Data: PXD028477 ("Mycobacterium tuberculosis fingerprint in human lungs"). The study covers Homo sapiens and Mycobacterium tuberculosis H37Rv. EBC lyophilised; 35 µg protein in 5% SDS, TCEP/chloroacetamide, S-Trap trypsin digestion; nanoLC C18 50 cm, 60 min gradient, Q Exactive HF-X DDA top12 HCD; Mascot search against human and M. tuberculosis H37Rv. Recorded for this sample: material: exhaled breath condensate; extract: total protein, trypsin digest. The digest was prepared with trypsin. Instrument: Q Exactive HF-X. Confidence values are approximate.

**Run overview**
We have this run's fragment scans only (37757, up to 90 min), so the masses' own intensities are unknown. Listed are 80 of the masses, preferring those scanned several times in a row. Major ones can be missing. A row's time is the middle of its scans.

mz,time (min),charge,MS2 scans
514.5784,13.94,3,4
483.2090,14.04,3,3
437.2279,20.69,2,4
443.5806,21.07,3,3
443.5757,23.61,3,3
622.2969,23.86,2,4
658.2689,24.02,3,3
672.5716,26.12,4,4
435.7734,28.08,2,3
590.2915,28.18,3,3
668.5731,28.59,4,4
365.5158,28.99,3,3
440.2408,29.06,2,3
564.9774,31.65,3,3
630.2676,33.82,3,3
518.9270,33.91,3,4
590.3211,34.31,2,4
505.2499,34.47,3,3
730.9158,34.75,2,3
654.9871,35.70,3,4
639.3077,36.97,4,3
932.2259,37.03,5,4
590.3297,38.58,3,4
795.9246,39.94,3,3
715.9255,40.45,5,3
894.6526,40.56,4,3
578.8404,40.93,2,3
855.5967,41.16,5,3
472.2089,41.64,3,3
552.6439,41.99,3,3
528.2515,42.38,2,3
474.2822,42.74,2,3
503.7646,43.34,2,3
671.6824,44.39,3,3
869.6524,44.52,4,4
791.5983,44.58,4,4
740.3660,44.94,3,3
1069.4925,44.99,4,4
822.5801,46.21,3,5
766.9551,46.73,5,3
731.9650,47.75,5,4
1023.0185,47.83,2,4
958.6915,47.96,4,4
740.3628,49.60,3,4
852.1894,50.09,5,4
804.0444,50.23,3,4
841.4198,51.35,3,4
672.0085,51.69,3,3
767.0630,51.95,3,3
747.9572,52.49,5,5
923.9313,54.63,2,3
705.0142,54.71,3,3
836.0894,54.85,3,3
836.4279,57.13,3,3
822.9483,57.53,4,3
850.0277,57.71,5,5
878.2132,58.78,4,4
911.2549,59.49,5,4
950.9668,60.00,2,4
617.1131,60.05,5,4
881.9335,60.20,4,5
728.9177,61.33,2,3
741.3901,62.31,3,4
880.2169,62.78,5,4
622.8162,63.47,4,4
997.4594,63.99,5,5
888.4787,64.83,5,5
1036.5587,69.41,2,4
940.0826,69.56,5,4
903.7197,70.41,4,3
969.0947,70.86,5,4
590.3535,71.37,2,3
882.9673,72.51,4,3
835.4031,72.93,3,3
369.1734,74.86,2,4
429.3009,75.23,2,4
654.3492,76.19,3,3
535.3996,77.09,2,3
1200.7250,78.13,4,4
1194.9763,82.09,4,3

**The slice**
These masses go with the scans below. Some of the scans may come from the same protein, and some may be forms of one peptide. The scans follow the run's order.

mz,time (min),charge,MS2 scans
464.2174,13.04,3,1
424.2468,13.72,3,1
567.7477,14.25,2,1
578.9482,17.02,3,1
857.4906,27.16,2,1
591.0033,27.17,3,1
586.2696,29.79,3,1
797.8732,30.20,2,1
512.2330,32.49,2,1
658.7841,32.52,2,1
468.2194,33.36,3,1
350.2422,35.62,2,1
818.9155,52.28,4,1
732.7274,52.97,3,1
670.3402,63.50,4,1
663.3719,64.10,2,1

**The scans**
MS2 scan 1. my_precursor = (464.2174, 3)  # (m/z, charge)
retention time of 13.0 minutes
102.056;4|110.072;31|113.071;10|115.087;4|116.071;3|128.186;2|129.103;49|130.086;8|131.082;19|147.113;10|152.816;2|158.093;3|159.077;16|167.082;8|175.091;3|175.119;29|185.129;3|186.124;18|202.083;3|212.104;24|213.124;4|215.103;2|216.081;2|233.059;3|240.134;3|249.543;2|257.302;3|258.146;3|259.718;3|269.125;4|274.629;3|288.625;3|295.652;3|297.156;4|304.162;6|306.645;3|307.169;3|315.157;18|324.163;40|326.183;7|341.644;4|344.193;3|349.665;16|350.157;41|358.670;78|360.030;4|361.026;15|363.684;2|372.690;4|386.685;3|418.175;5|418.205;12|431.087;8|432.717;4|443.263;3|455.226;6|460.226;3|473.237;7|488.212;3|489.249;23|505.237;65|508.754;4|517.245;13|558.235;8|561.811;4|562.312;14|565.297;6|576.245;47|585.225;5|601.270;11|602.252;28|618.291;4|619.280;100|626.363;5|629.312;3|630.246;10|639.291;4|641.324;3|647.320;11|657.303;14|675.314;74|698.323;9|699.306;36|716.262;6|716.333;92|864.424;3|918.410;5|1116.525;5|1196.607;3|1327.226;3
Labelled peaks: y1 = 175.119 | y2 = 304.162 | y3 = 418.205 | y4 = 505.237 | y5 = 619.280 | y6 = 716.333 | y6 2+ = 358.670 | y8 = 918.410 | b2 = 159.077 | b4 = 344.193 | b5 = 473.237 | b6 = 576.245 | b6 2+ = 288.625 | b7 = 675.314 | b8 2+ = 386.685 | y1-NH3 = 158.093 | y4-NH3 = 488.212 | y5-H2O = 601.270 | y5-NH3 = 602.252 | y6-H2O = 698.323 | y6-NH3 = 699.306 | y6-H2O 2+ = 349.665 | y6-NH3 2+ = 350.157 | b4-H2O = 326.183 | b5-H2O = 455.226 | b6-H2O = 558.235 | b7-H2O = 657.303 | a2 = 131.082 | a7 = 647.320 | internal GK = 186.124 | internal NS = 202.083 | internal PN = 212.104 | internal EC = 233.059 | internal KE-H2O = 240.134 | internal KE = 258.146 | internal GKEC = 418.175 | internal KECV = 460.226 | immonium E = 102.056
Best match: GTGKECVPNSNER, 99%

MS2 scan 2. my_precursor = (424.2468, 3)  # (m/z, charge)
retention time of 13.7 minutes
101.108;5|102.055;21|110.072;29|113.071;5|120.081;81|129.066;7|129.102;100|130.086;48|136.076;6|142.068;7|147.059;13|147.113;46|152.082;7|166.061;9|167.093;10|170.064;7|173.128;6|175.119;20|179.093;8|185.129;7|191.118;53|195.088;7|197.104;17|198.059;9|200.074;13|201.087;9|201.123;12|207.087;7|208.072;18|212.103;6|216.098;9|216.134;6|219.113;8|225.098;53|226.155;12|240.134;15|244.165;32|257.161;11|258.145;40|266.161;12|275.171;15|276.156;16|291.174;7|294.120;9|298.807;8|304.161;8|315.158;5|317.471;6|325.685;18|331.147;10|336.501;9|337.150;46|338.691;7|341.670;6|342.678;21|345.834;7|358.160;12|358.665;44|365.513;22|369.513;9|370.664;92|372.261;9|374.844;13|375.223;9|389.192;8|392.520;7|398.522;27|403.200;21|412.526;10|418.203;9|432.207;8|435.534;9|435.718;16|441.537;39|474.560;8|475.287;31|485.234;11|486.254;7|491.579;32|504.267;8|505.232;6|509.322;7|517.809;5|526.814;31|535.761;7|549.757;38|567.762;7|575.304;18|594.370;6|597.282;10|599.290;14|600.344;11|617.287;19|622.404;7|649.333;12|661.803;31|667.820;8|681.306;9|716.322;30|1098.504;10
Labelled peaks: y1 = 147.113 | y2 = 244.165 | y3 = 372.261 | y4 = 509.322 | y5 = 622.404 | y9 2+ = 526.814 | y10 2+ = 600.344 | b2 = 219.113 | b6 = 649.333 | y1-H2O = 129.102 | y1-NH3 = 130.086 | y2-H2O = 226.155 | y9-H2O 2+ = 517.809 | a2 = 191.118 | immonium K = 101.108 | immonium H = 110.072 | immonium F = 120.081
Best match: AFTNSKIHKPK, 99%

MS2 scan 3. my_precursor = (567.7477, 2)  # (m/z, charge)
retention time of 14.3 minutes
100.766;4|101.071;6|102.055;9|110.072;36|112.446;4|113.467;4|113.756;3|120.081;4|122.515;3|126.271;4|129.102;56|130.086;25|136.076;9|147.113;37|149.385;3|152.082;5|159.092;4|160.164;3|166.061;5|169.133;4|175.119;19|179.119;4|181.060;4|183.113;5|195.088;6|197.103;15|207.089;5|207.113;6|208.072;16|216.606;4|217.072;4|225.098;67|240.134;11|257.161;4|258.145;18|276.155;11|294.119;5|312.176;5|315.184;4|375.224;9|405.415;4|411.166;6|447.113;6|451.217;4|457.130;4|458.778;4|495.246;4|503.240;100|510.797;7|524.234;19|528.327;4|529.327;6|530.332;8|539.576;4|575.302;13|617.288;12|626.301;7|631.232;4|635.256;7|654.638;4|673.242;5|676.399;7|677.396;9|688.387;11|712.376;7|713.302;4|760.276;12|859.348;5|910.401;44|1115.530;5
Labelled peaks: y1 = 147.113 | y2 = 276.155 | y3 = 375.224 | y5 = 575.302 | y6 = 688.387 | y7 = 910.401 | y8 2+ = 524.234 | b2 = 225.098 | b3 = 447.113 | b5 = 631.232 | b6 = 760.276 | b7 = 859.348 | y1-H2O = 129.102 | y1-NH3 = 130.086 | y2-H2O = 258.145 | b2-H2O = 207.089 | a2 = 197.103 | immonium E = 102.055 | immonium H = 110.072
Best match: SHC[Cysteinyl]IAEVEK, 90%

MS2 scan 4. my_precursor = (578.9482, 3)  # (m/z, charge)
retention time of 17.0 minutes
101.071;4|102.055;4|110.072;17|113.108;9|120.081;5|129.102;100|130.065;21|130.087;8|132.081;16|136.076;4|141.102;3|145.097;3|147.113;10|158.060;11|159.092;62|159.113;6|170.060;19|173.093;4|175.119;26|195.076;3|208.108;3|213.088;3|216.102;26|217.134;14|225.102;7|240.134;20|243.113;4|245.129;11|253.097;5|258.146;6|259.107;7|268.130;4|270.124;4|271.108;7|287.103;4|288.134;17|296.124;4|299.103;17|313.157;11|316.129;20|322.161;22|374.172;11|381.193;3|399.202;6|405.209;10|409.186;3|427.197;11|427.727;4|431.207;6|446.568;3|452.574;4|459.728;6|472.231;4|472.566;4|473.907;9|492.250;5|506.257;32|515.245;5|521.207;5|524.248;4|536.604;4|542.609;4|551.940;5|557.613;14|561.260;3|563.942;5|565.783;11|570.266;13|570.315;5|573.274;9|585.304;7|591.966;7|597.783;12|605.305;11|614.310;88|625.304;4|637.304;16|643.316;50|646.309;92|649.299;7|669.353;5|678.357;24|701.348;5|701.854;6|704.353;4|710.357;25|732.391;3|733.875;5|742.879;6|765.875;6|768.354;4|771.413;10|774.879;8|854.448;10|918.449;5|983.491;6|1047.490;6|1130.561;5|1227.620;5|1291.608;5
Labelled peaks: y1 = 175.119 | y3 = 405.209 | y4 = 506.257 | y5 = 643.316 | y5 2+ = 322.161 | y6 = 771.413 | y7 = 918.449 | y7 2+ = 459.728 | y8 = 1047.490 | y8 2+ = 524.248 | y9 2+ = 597.783 | y10 = 1291.608 | y10 2+ = 646.309 | y10 3+ = 431.207 | y11 2+ = 710.357 | y11 3+ = 473.907 | y12 2+ = 774.879 | b2 = 316.129 | y5-H2O = 625.304 | y5-H2O 2+ = 313.157 | y7-CH4SO = 854.448 | y7-CH4SO 2+ = 427.727 | y8-CH4SO = 983.491 | y8-CH4SO 2+ = 492.250 | y8-H2O 2+ = 515.245 | y9-CH4SO = 1130.561 | y9-CH4SO 2+ = 565.783 | y10-CH4SO = 1227.620 | y10-CH4SO 2+ = 614.310 | y10-H2O 2+ = 637.304 | y11-CH4SO 2+ = 678.357 | y11-H2O 2+ = 701.348 | y12-CH4SO 2+ = 742.879 | y12-H2O 2+ = 765.875 | b3-NH3 = 427.197 | a2 = 288.134 | p-CH4SO 3+ = 557.613 | p-NH3 3+ = 573.274 | internal PF-CO = 217.134 | internal EK-H2O = 240.134 | internal PF = 245.129 | internal EK = 258.146 | internal PFE = 374.172 | internal PFEM[Oxidation] = 521.207 | internal PFEM[Oxidation]K = 649.299 | immonium E = 102.055 | immonium H = 110.072 | immonium F = 120.081 | immonium W = 159.092 | y11-H2O 2+ M+1 = 701.854
Best match: WEKPFEM[Oxidation]KHTTER, 99%

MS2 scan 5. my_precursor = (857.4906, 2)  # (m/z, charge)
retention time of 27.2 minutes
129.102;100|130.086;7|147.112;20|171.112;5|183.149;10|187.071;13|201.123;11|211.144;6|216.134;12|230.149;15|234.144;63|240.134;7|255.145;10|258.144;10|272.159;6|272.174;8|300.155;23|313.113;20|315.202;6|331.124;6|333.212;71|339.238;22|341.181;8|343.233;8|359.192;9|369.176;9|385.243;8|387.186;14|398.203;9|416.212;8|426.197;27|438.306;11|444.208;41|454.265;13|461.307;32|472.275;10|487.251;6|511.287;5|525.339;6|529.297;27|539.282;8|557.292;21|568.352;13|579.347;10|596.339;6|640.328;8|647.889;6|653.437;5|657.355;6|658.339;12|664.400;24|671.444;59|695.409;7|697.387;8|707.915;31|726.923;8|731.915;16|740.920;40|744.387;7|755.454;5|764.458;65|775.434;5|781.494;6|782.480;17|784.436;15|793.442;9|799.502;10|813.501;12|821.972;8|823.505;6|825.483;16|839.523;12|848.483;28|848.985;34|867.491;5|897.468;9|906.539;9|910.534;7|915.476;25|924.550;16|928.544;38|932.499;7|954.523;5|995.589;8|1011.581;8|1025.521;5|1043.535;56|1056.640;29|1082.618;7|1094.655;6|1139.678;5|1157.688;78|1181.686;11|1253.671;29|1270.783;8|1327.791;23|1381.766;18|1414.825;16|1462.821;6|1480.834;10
Labelled peaks: y1 = 147.112 | y2 = 234.144 | y3 = 333.212 | y4 = 461.307 | y6 = 671.444 | y7 = 799.502 | y8 = 928.544 | y9 = 1056.640 | y10 = 1157.688 | y10 2+ = 579.347 | y12 = 1327.791 | y12 2+ = 664.400 | y13 = 1414.825 | y13 2+ = 707.915 | y14 2+ = 764.458 | y15 2+ = 821.972 | b2 = 187.071 | b3 = 300.155 | b4 = 387.186 | b5 = 444.208 | b6 = 557.292 | b7 = 658.339 | b9 = 915.476 | b10 = 1043.535 | b12 = 1253.671 | b13 = 1381.766 | b14 = 1480.834 | b14 2+ = 740.920 | b15 2+ = 784.436 | y1-H2O = 129.102 | y1-NH3 = 130.086 | y2-H2O = 216.134 | y3-H2O = 315.202 | y6-H2O = 653.437 | y7-H2O = 781.494 | y7-NH3 = 782.480 | y8-H2O = 910.534 | y10-H2O = 1139.678 | y14-H2O 2+ = 755.454 | b4-H2O = 369.176 | b5-H2O = 426.197 | b6-H2O = 539.282 | b7-H2O = 640.328 | b9-H2O = 897.468 | b10-H2O = 1025.521 | b14-H2O = 1462.821 | b14-H2O 2+ = 731.915 | b15-H2O 2+ = 775.434 | a3 = 272.159 | a4 = 359.192 | a5 = 416.212 | a6 = 529.297 | p-H2O 2+ = 848.483 | internal GI = 171.112 | internal PL-CO = 183.149 | internal LS = 201.123 | internal PL = 211.144 | internal TK = 230.149 | internal KE-H2O = 240.134 | internal KE = 258.144 | internal PLK = 339.238 | internal ITK = 343.233 | internal PLKV = 438.306 | internal ITKE = 472.275 | internal TKEQ = 487.251 | internal PLKVS = 525.339 | p-H2O 2+ M+1 = 848.985
Best match: ADLSGITKEQPLKVSK, 99%

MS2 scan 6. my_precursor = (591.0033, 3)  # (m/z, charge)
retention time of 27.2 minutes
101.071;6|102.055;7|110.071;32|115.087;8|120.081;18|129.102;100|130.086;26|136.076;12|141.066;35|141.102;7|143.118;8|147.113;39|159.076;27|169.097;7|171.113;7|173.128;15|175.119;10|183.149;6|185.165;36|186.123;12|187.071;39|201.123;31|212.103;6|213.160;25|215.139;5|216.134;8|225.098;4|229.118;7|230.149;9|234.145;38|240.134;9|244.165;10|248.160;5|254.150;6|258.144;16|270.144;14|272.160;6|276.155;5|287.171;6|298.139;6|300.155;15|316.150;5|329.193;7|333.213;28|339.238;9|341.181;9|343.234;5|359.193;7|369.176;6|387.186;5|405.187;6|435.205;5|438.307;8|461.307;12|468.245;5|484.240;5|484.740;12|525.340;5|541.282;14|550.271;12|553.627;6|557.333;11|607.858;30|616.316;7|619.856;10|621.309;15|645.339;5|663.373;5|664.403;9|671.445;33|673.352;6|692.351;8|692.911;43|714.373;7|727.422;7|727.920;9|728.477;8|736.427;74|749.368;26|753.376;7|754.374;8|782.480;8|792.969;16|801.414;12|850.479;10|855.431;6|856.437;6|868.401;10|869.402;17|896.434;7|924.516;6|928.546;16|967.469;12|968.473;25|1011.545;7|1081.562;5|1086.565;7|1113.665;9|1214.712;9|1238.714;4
Relative to scan 5, this peptide measures about 57.02 Da heavier. Recurring here: scan 5's b3, b4, y1, y2, y3, y4, y6 and y8. Moved by the same mass, divided by the ion's charge: that scan's y9 to 1113.665, y10 to 1214.712, y10 2+ to 607.858, y12 2+ to 692.911, y13 2+ to 736.427.
Labelled peaks: y1 = 147.113 | y2 = 234.145 | y3 = 333.213 | y4 = 461.307 | y6 = 671.445 | y8 = 928.546 | y9 = 1113.665 | y9 2+ = 557.333 | y10 = 1214.712 | y10 2+ = 607.858 | y11 2+ = 664.403 | y12 2+ = 692.911 | y13 2+ = 736.427 | y14 2+ = 792.969 | y15 2+ = 850.479 | b2 = 187.071 | b3 = 300.155 | b4 = 387.186 | y1-H2O = 129.102 | y1-NH3 = 130.086 | y2-H2O = 216.134 | y7-NH3 = 782.480 | y13-H2O 2+ = 727.422 | y13-NH3 2+ = 727.920 | b4-H2O = 369.176 | a2 = 159.076 | a3 = 272.160 | a4 = 359.193 | internal LSG-H2O = 240.134 | internal LSG = 258.144 | internal DLS-H2O = 298.139 | internal DLS = 316.150 | internal PLK = 339.238 | internal PLKV = 438.307 | internal EQPL = 468.245 | internal PLKVS = 525.340 | immonium Q = 101.071 | immonium E = 102.055
Best match: ADLSGITK[Carbamidomethyl]EQPLKVSK, 75%

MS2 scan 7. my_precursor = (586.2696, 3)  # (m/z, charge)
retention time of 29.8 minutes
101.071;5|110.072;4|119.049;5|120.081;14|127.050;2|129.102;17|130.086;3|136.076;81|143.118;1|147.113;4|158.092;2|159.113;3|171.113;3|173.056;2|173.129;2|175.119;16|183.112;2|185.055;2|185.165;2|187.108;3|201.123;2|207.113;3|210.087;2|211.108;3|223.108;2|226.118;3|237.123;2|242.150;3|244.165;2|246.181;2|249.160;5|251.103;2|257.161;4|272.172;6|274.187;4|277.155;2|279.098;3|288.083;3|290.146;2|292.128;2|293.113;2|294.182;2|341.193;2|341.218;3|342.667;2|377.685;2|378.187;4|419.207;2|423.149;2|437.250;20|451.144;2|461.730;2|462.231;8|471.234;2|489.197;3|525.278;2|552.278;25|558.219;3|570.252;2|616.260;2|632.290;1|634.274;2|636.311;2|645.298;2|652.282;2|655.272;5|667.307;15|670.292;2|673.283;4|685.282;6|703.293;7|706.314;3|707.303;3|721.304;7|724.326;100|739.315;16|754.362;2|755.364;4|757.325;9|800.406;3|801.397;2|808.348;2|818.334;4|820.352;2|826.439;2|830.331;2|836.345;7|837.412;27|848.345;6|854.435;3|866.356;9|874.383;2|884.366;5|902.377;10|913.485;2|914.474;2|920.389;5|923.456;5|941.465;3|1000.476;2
Labelled peaks: y1 = 175.119 | y2 = 274.187 | y3 = 437.250 | y4 = 552.278 | y5 = 667.307 | y6 = 724.326 | y7 = 837.412 | y7 2+ = 419.207 | y8 = 1000.476 | b4 = 670.292 | b5 = 757.325 | b6 = 920.389 | y1-NH3 = 158.092 | y2-NH3 = 257.161 | y6-H2O = 706.314 | y6-NH3 = 707.303 | b4-H2O = 652.282 | b5-H2O = 739.315 | b6-H2O = 902.377 | internal LG-CO = 143.118 | internal LG = 171.113 | internal GD = 173.056 | internal SY-CO = 223.108 | internal YL-CO = 249.160 | internal SY = 251.103 | internal YL = 277.155 | internal YD = 279.098 | internal GDD = 288.083 | internal GDDY = 451.144 | immonium Y = 136.076
Best match: K[Hex]TYDSYLGDDYVR, 50%

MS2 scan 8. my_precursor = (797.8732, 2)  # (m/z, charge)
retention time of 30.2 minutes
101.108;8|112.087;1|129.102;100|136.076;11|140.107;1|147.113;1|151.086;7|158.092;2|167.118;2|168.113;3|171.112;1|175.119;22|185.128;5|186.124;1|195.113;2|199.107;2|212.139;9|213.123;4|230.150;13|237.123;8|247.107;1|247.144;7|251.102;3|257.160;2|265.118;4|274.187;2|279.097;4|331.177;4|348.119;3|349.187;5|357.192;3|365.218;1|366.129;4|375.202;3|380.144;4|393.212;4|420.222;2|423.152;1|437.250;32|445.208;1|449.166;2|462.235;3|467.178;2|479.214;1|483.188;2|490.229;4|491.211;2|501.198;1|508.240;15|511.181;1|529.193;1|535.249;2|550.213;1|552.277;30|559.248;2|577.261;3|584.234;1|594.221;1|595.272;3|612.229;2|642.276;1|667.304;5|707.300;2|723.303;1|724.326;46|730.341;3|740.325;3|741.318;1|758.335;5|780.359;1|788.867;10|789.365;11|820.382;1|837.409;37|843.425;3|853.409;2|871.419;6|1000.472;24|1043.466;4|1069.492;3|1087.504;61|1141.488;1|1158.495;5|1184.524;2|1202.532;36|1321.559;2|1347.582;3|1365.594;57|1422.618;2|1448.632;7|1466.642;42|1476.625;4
Labelled peaks: y1 = 175.119 | y2 = 274.187 | y3 = 437.250 | y4 = 552.277 | y5 = 667.304 | y6 = 724.326 | y7 = 837.409 | y8 = 1000.472 | y9 = 1087.504 | y10 = 1202.532 | y11 = 1365.594 | y12 = 1466.642 | b2 = 230.150 | b3 = 393.212 | b4 = 508.240 | b5 = 595.272 | b6 = 758.335 | b7 = 871.419 | b9 = 1043.466 | b10 = 1158.495 | b11 = 1321.559 | y1-NH3 = 158.092 | y2-NH3 = 257.160 | y3-NH3 = 420.222 | y4-NH3 = 535.249 | y6-NH3 = 707.300 | y7-NH3 = 820.382 | y9-H2O = 1069.492 | y10-H2O = 1184.524 | y11-H2O = 1347.582 | y12-H2O = 1448.632 | b2-H2O = 212.139 | b2-NH3 = 213.123 | b3-H2O = 375.202 | b4-H2O = 490.229 | b4-NH3 = 491.211 | b5-H2O = 577.261 | b6-H2O = 740.325 | b7-H2O = 853.409 | a1 = 101.108 | a3 = 365.218 | a6 = 730.341 | a7 = 843.425 | p-H2O 2+ = 788.867 | p-NH3 2+ = 789.365 | internal LG = 171.112 | internal TY-CO = 237.123 | internal TY-H2O = 247.107 | internal SY = 251.102 | internal TY = 265.118 | internal YD = 279.097 | internal YDS-H2O = 348.119 | internal YDS = 366.129 | internal TYD = 380.144 | internal TYDS = 467.178 | internal DSYL = 479.214 | internal YDSY = 529.193 | immonium R-NH3 = 112.087 | immonium Y = 136.076
Best match: KTYDSYLGDDYVR, 99%

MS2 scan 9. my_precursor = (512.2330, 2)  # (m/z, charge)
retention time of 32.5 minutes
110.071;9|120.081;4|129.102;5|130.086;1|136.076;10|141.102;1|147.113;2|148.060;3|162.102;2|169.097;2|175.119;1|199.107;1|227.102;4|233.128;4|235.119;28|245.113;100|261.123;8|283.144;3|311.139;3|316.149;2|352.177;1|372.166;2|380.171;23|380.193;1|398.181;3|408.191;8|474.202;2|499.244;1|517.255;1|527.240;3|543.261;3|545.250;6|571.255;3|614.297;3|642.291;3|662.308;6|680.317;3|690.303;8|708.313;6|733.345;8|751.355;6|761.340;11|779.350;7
Labelled peaks: y1 = 148.060 | y2 = 245.113 | b2 = 311.139 | b6 = 779.350 | y2-H2O = 227.102 | b6-H2O = 761.340 | a2 = 283.144 | a6 = 751.355 | internal AP-CO = 141.102 | internal AP = 169.097 | internal PY-CO = 233.128 | internal PY = 261.123 | immonium H = 110.071 | immonium F = 120.081 | immonium Y = 136.076
Best match: YFHAPYPE, 90%

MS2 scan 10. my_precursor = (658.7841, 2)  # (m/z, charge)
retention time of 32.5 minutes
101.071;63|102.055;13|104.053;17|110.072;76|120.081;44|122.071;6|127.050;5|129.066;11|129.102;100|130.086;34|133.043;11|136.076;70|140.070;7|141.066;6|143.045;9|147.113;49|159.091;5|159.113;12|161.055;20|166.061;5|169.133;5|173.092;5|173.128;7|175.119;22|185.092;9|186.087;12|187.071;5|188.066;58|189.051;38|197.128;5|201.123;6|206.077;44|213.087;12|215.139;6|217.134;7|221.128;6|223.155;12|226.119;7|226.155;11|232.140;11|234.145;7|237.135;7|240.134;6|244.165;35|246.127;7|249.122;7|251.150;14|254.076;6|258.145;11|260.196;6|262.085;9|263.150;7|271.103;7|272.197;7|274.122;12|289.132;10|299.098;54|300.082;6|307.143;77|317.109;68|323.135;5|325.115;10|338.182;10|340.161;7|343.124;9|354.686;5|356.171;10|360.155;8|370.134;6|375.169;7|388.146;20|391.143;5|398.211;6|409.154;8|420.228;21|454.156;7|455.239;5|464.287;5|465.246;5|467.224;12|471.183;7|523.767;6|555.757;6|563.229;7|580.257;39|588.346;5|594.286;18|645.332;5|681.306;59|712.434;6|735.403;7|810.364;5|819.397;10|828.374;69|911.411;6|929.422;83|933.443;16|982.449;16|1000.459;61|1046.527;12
Labelled peaks: none
Best match: not identified

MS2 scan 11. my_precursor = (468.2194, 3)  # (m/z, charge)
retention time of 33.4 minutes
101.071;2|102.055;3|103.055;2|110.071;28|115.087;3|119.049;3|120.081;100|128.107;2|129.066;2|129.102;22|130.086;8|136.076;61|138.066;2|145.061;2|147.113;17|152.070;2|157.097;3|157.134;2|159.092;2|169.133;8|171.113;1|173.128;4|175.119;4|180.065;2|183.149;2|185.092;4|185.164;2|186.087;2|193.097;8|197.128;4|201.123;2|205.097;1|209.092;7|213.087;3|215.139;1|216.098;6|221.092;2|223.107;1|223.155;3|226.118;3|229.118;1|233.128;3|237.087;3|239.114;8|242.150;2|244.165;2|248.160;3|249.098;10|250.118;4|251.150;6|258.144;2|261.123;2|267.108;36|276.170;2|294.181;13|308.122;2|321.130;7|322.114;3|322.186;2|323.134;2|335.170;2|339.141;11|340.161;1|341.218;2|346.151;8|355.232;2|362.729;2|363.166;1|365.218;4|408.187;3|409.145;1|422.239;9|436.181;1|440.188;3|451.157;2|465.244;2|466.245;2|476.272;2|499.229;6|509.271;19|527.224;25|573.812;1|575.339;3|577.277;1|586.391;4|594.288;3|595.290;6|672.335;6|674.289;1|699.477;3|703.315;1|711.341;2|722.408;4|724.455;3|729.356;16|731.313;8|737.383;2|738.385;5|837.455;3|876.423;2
Labelled peaks: y1 = 147.113 | y2 = 294.181 | y3 = 365.218 | y4 = 422.239 | y5 = 509.271 | y6 = 672.335 | y7 = 729.356 | y8 = 876.423 | b2 = 267.108 | b4 = 527.224 | b5 = 674.289 | b6 = 731.313 | y1-H2O = 129.102 | y1-NH3 = 130.086 | y2-H2O = 276.170 | y7-H2O = 711.341 | b2-H2O = 249.098 | b3-H2O = 346.151 | a2 = 239.114 | a4 = 499.229 | a6 = 703.315 | internal GA-CO = 101.071 | internal GA = 129.066 | internal SG = 145.061 | internal GY-CO = 193.097 | internal FG = 205.097 | internal SGA = 216.098 | internal GY = 221.092 | internal PY-CO = 233.128 | internal PY = 261.123 | internal GYS = 308.122 | internal SGAF = 363.166 | immonium E = 102.055 | immonium H = 110.071 | immonium F = 120.081 | immonium Y = 136.076
Best match: HEPYFGYSGAFK, 99%

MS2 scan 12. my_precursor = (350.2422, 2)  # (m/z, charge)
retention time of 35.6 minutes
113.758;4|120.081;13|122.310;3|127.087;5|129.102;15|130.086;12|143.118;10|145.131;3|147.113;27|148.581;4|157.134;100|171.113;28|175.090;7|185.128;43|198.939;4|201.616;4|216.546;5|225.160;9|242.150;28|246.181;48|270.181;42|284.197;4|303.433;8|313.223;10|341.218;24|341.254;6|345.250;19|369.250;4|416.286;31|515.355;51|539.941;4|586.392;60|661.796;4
Labelled peaks: y1 = 147.113 | y2 = 246.181 | y3 = 345.250 | y4 = 416.286 | y5 = 515.355 | y6 = 586.392 | b2 = 185.128 | b3 = 284.197 | y1-H2O = 129.102 | y1-NH3 = 130.086 | a2 = 157.134 | internal AV-CO = 143.118 | internal AV = 171.113 | internal AVA = 242.150 | internal VAV = 270.181 | internal AVAV = 341.218 | internal VAVV = 369.250
Best match: LAVAVVK, 99%

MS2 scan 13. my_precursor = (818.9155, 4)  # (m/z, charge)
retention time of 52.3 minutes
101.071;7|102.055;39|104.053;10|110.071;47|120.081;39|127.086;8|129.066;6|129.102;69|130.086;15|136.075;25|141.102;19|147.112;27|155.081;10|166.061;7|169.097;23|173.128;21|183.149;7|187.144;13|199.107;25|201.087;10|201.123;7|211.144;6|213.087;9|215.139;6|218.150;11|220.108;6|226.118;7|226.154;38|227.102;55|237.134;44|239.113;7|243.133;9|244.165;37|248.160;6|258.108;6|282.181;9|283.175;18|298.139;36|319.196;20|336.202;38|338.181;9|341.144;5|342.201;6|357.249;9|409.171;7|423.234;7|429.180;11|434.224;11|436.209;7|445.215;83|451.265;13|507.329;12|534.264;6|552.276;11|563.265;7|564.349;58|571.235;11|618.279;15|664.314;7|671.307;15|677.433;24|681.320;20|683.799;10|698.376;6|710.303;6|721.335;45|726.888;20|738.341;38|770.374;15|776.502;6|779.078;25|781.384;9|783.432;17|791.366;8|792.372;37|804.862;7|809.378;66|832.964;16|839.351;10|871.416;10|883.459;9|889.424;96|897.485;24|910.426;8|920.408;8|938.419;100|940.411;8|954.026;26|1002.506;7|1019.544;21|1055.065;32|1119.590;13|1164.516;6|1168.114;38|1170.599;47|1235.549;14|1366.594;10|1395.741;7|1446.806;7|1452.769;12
Labelled peaks: y1 = 147.112 | y2 = 218.150 | y3 = 319.196 | y4 = 434.224 | y5 = 563.265 | y6 = 664.314 | y7 = 721.335 | y8 = 792.372 | y9 = 889.424 | y9 2+ = 445.215 | y10 = 1002.506 | y12 = 1170.599 | y14 = 1395.741 | y14 2+ = 698.376 | y15 = 1452.769 | y15 2+ = 726.888 | y16 2+ = 783.432 | y17 2+ = 832.964 | y18 2+ = 897.485 | y19 2+ = 954.026 | y20 2+ = 1019.544 | y21 2+ = 1055.065 | y22 2+ = 1119.590 | y23 2+ = 1168.114 | y23 3+ = 779.078 | b2 = 237.134 | b3 = 336.202 | b4 = 423.234 | b5 = 552.276 | b6 = 681.320 | b7 = 738.341 | b8 = 809.378 | b9 = 938.419 | b11 = 1164.516 | b12 = 1235.549 | b12 2+ = 618.279 | b13 = 1366.594 | b13 2+ = 683.799 | b15 2+ = 804.862 | y1-H2O = 129.102 | y1-NH3 = 130.086 | y2-NH3 = 201.123 | y9-H2O = 871.416 | y9-H2O 2+ = 436.209 | b5-H2O = 534.264 | b8-H2O = 791.366 | b9-H2O = 920.408 | a8 = 781.384 | a9 = 910.426 | internal GA-CO = 101.071 | internal GP-CO = 127.086 | internal GA = 129.066 | internal PA-CO = 141.102 | internal GP = 155.081 | internal PA = 169.097 | internal LP-CO = 183.149 | internal EP-CO = 199.107 | internal AE = 201.087 | internal LP = 211.144 | internal LE-CO = 215.139 | internal PAG = 226.118 | internal PK = 226.154 | internal EP = 227.102 | internal LE = 243.133 | internal EGA = 258.108 | internal PAL = 282.181 | internal GPK = 283.175 | internal AEP = 298.139 | internal LEV = 342.201 | internal PEAM = 429.180 | internal PKPAL = 507.329 | internal PAGTED = 571.235 | internal PEAMLE = 671.307 | immonium E = 102.055 | immonium M = 104.053 | immonium H = 110.071
Best match: VHVSEEGAEPEAMLEVLGPKPALPAGTEDTAK, 99%

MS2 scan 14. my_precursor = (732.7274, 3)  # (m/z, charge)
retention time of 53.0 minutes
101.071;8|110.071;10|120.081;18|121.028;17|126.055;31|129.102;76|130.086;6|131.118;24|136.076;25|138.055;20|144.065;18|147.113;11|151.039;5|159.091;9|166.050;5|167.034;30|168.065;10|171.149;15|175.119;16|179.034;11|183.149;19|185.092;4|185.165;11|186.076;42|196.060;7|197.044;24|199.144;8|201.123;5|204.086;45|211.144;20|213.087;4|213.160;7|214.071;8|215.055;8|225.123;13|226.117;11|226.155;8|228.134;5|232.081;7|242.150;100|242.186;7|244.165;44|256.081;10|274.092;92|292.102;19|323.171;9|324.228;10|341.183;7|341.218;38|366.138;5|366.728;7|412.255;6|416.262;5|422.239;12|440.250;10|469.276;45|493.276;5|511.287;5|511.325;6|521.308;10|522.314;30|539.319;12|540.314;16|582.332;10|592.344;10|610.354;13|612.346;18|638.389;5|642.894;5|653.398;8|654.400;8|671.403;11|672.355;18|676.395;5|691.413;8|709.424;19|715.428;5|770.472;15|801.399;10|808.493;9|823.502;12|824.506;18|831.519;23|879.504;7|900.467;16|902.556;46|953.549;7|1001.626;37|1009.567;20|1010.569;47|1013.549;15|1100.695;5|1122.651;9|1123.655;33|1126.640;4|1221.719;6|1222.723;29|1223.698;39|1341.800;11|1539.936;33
Labelled peaks: none
Best match: none found

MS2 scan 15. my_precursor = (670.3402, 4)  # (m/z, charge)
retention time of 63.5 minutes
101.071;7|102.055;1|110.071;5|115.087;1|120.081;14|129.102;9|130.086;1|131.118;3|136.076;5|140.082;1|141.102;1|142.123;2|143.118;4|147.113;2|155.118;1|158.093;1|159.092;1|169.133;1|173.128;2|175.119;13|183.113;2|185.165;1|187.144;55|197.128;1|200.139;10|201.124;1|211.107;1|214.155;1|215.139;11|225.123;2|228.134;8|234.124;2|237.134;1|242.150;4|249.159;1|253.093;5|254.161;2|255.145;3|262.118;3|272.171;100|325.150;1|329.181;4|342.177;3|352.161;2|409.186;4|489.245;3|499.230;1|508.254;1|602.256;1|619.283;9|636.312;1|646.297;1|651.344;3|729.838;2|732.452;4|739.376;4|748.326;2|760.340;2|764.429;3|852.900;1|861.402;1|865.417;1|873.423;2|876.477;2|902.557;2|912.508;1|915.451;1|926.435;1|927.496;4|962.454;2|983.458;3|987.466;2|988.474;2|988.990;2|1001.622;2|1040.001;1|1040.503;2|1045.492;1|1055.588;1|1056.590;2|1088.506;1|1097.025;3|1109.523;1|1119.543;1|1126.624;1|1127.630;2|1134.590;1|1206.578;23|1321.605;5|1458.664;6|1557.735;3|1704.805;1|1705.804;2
Labelled peaks: y1 = 175.119 | y2 = 272.171 | y12 2+ = 739.376 | y14 2+ = 865.417 | b2 = 215.139 | b3 = 329.181 | y1-NH3 = 158.093 | y2-H2O = 254.161 | y2-NH3 = 255.145 | y7-NH3 = 873.423 | b2-H2O = 197.128 | a2 = 187.144 | internal LN-CO = 200.139 | internal LN = 228.134 | internal NF-CO = 234.124 | internal VH = 237.134 | internal HD = 253.093 | internal NF = 262.118 | internal NIN = 342.177 | internal VHD = 352.161 | internal NFF = 409.186 | internal NINF = 489.245 | internal FVHD = 499.230 | internal NFFV = 508.254 | internal PYSRD = 619.283 | immonium E = 102.055 | immonium H = 110.071 | immonium F = 120.081 | immonium Y = 136.076
Best match: TLNINFFVHDPFTLEPYSRDPR, 90%

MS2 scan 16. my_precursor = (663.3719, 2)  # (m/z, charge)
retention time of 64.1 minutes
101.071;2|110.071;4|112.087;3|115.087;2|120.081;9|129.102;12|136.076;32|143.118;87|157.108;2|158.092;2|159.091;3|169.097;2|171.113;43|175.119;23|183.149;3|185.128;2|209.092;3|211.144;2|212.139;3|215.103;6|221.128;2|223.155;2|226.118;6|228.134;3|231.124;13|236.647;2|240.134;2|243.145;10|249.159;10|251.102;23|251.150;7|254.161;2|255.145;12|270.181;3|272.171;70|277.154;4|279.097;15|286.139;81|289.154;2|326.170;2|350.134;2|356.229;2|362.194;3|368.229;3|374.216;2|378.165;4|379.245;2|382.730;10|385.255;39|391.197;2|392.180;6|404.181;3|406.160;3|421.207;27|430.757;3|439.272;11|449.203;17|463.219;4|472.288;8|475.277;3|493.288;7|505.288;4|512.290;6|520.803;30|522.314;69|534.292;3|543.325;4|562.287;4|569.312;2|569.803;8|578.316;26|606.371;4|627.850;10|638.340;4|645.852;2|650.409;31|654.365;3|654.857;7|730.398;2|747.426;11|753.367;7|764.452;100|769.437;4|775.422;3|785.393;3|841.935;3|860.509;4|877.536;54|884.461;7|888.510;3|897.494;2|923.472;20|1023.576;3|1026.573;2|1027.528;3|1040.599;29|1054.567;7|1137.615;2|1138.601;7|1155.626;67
Labelled peaks: y1 = 175.119 | y2 = 272.171 | y3 = 385.255 | y4 = 522.314 | y5 = 650.409 | y6 = 764.452 | y6 2+ = 382.730 | y7 = 877.536 | y7 2+ = 439.272 | y8 = 1040.599 | y8 2+ = 520.803 | y9 = 1155.626 | y9 2+ = 578.316 | y10 2+ = 627.850 | b2 = 171.113 | b3 = 286.139 | b4 = 449.203 | b5 = 562.287 | b9 = 1054.567 | y1-H2O = 157.108 | y1-NH3 = 158.092 | y2-H2O = 254.161 | y2-NH3 = 255.145 | y3-NH3 = 368.229 | y4-NH3 = 505.288 | y6-NH3 = 747.426 | y6-NH3 2+ = 374.216 | y7-NH3 = 860.509 | y7-NH3 2+ = 430.757 | y8-NH3 = 1023.576 | y8-NH3 2+ = 512.290 | y9-H2O = 1137.615 | y9-NH3 = 1138.601 | y9-H2O 2+ = 569.312 | y9-NH3 2+ = 569.803 | b8-H2O = 923.472 | a2 = 143.118 | a4 = 421.207 | a5 = 534.292 | a9 = 1026.573 | p-H2O 2+ = 654.365 | p-NH3 2+ = 654.857 | internal LP-CO = 183.149 | internal LP = 211.144 | internal VD = 215.103 | internal HL-CO = 223.155 | internal IN = 228.134 | internal NK = 243.145 | internal YI-CO = 249.159 | internal DY-CO = 251.102 | internal HL = 251.150 | internal YI = 277.154 | internal DY = 279.097 | internal INK = 356.229 | internal VDY = 378.165 | internal KHL = 379.245 | internal YIN = 391.197 | internal DYI = 392.180 | internal INKH = 493.288 | immonium H = 110.071 | immonium R-NH3 = 112.087 | immonium Y = 136.076
Best match: AVDYINKHLPR, 99%

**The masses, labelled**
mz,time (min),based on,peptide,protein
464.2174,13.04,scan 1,GTGKECVPNSNER,-
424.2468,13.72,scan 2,AFTNSKIHKPK,-
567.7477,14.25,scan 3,SHC[Cysteinyl]IAEVEK,-
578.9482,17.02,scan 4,WEKPFEM[Oxidation]KHTTER,-
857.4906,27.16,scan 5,ADLSGITKEQPLKVSK,-
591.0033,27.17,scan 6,ADLSGITK[Carbamidomethyl]EQPLKVSK (uncertain),-
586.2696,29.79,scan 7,K[Hex]TYDSYLGDDYVR (only a guess),-
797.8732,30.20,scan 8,KTYDSYLGDDYVR,-
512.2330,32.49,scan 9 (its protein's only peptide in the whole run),YFHAPYPE,Uncharacterized protein (A0A2I7W8X4) (rests on one peptide)
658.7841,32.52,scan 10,unknown,-
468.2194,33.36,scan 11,HEPYFGYSGAFK,-
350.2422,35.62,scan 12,LAVAVVK,-
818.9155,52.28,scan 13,VHVSEEGAEPEAMLEVLGPKPALPAGTEDTAK,-
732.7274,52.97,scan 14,unknown,-
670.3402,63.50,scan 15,TLNINFFVHDPFTLEPYSRDPR,glnA1
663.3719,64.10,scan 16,AVDYINKHLPR,-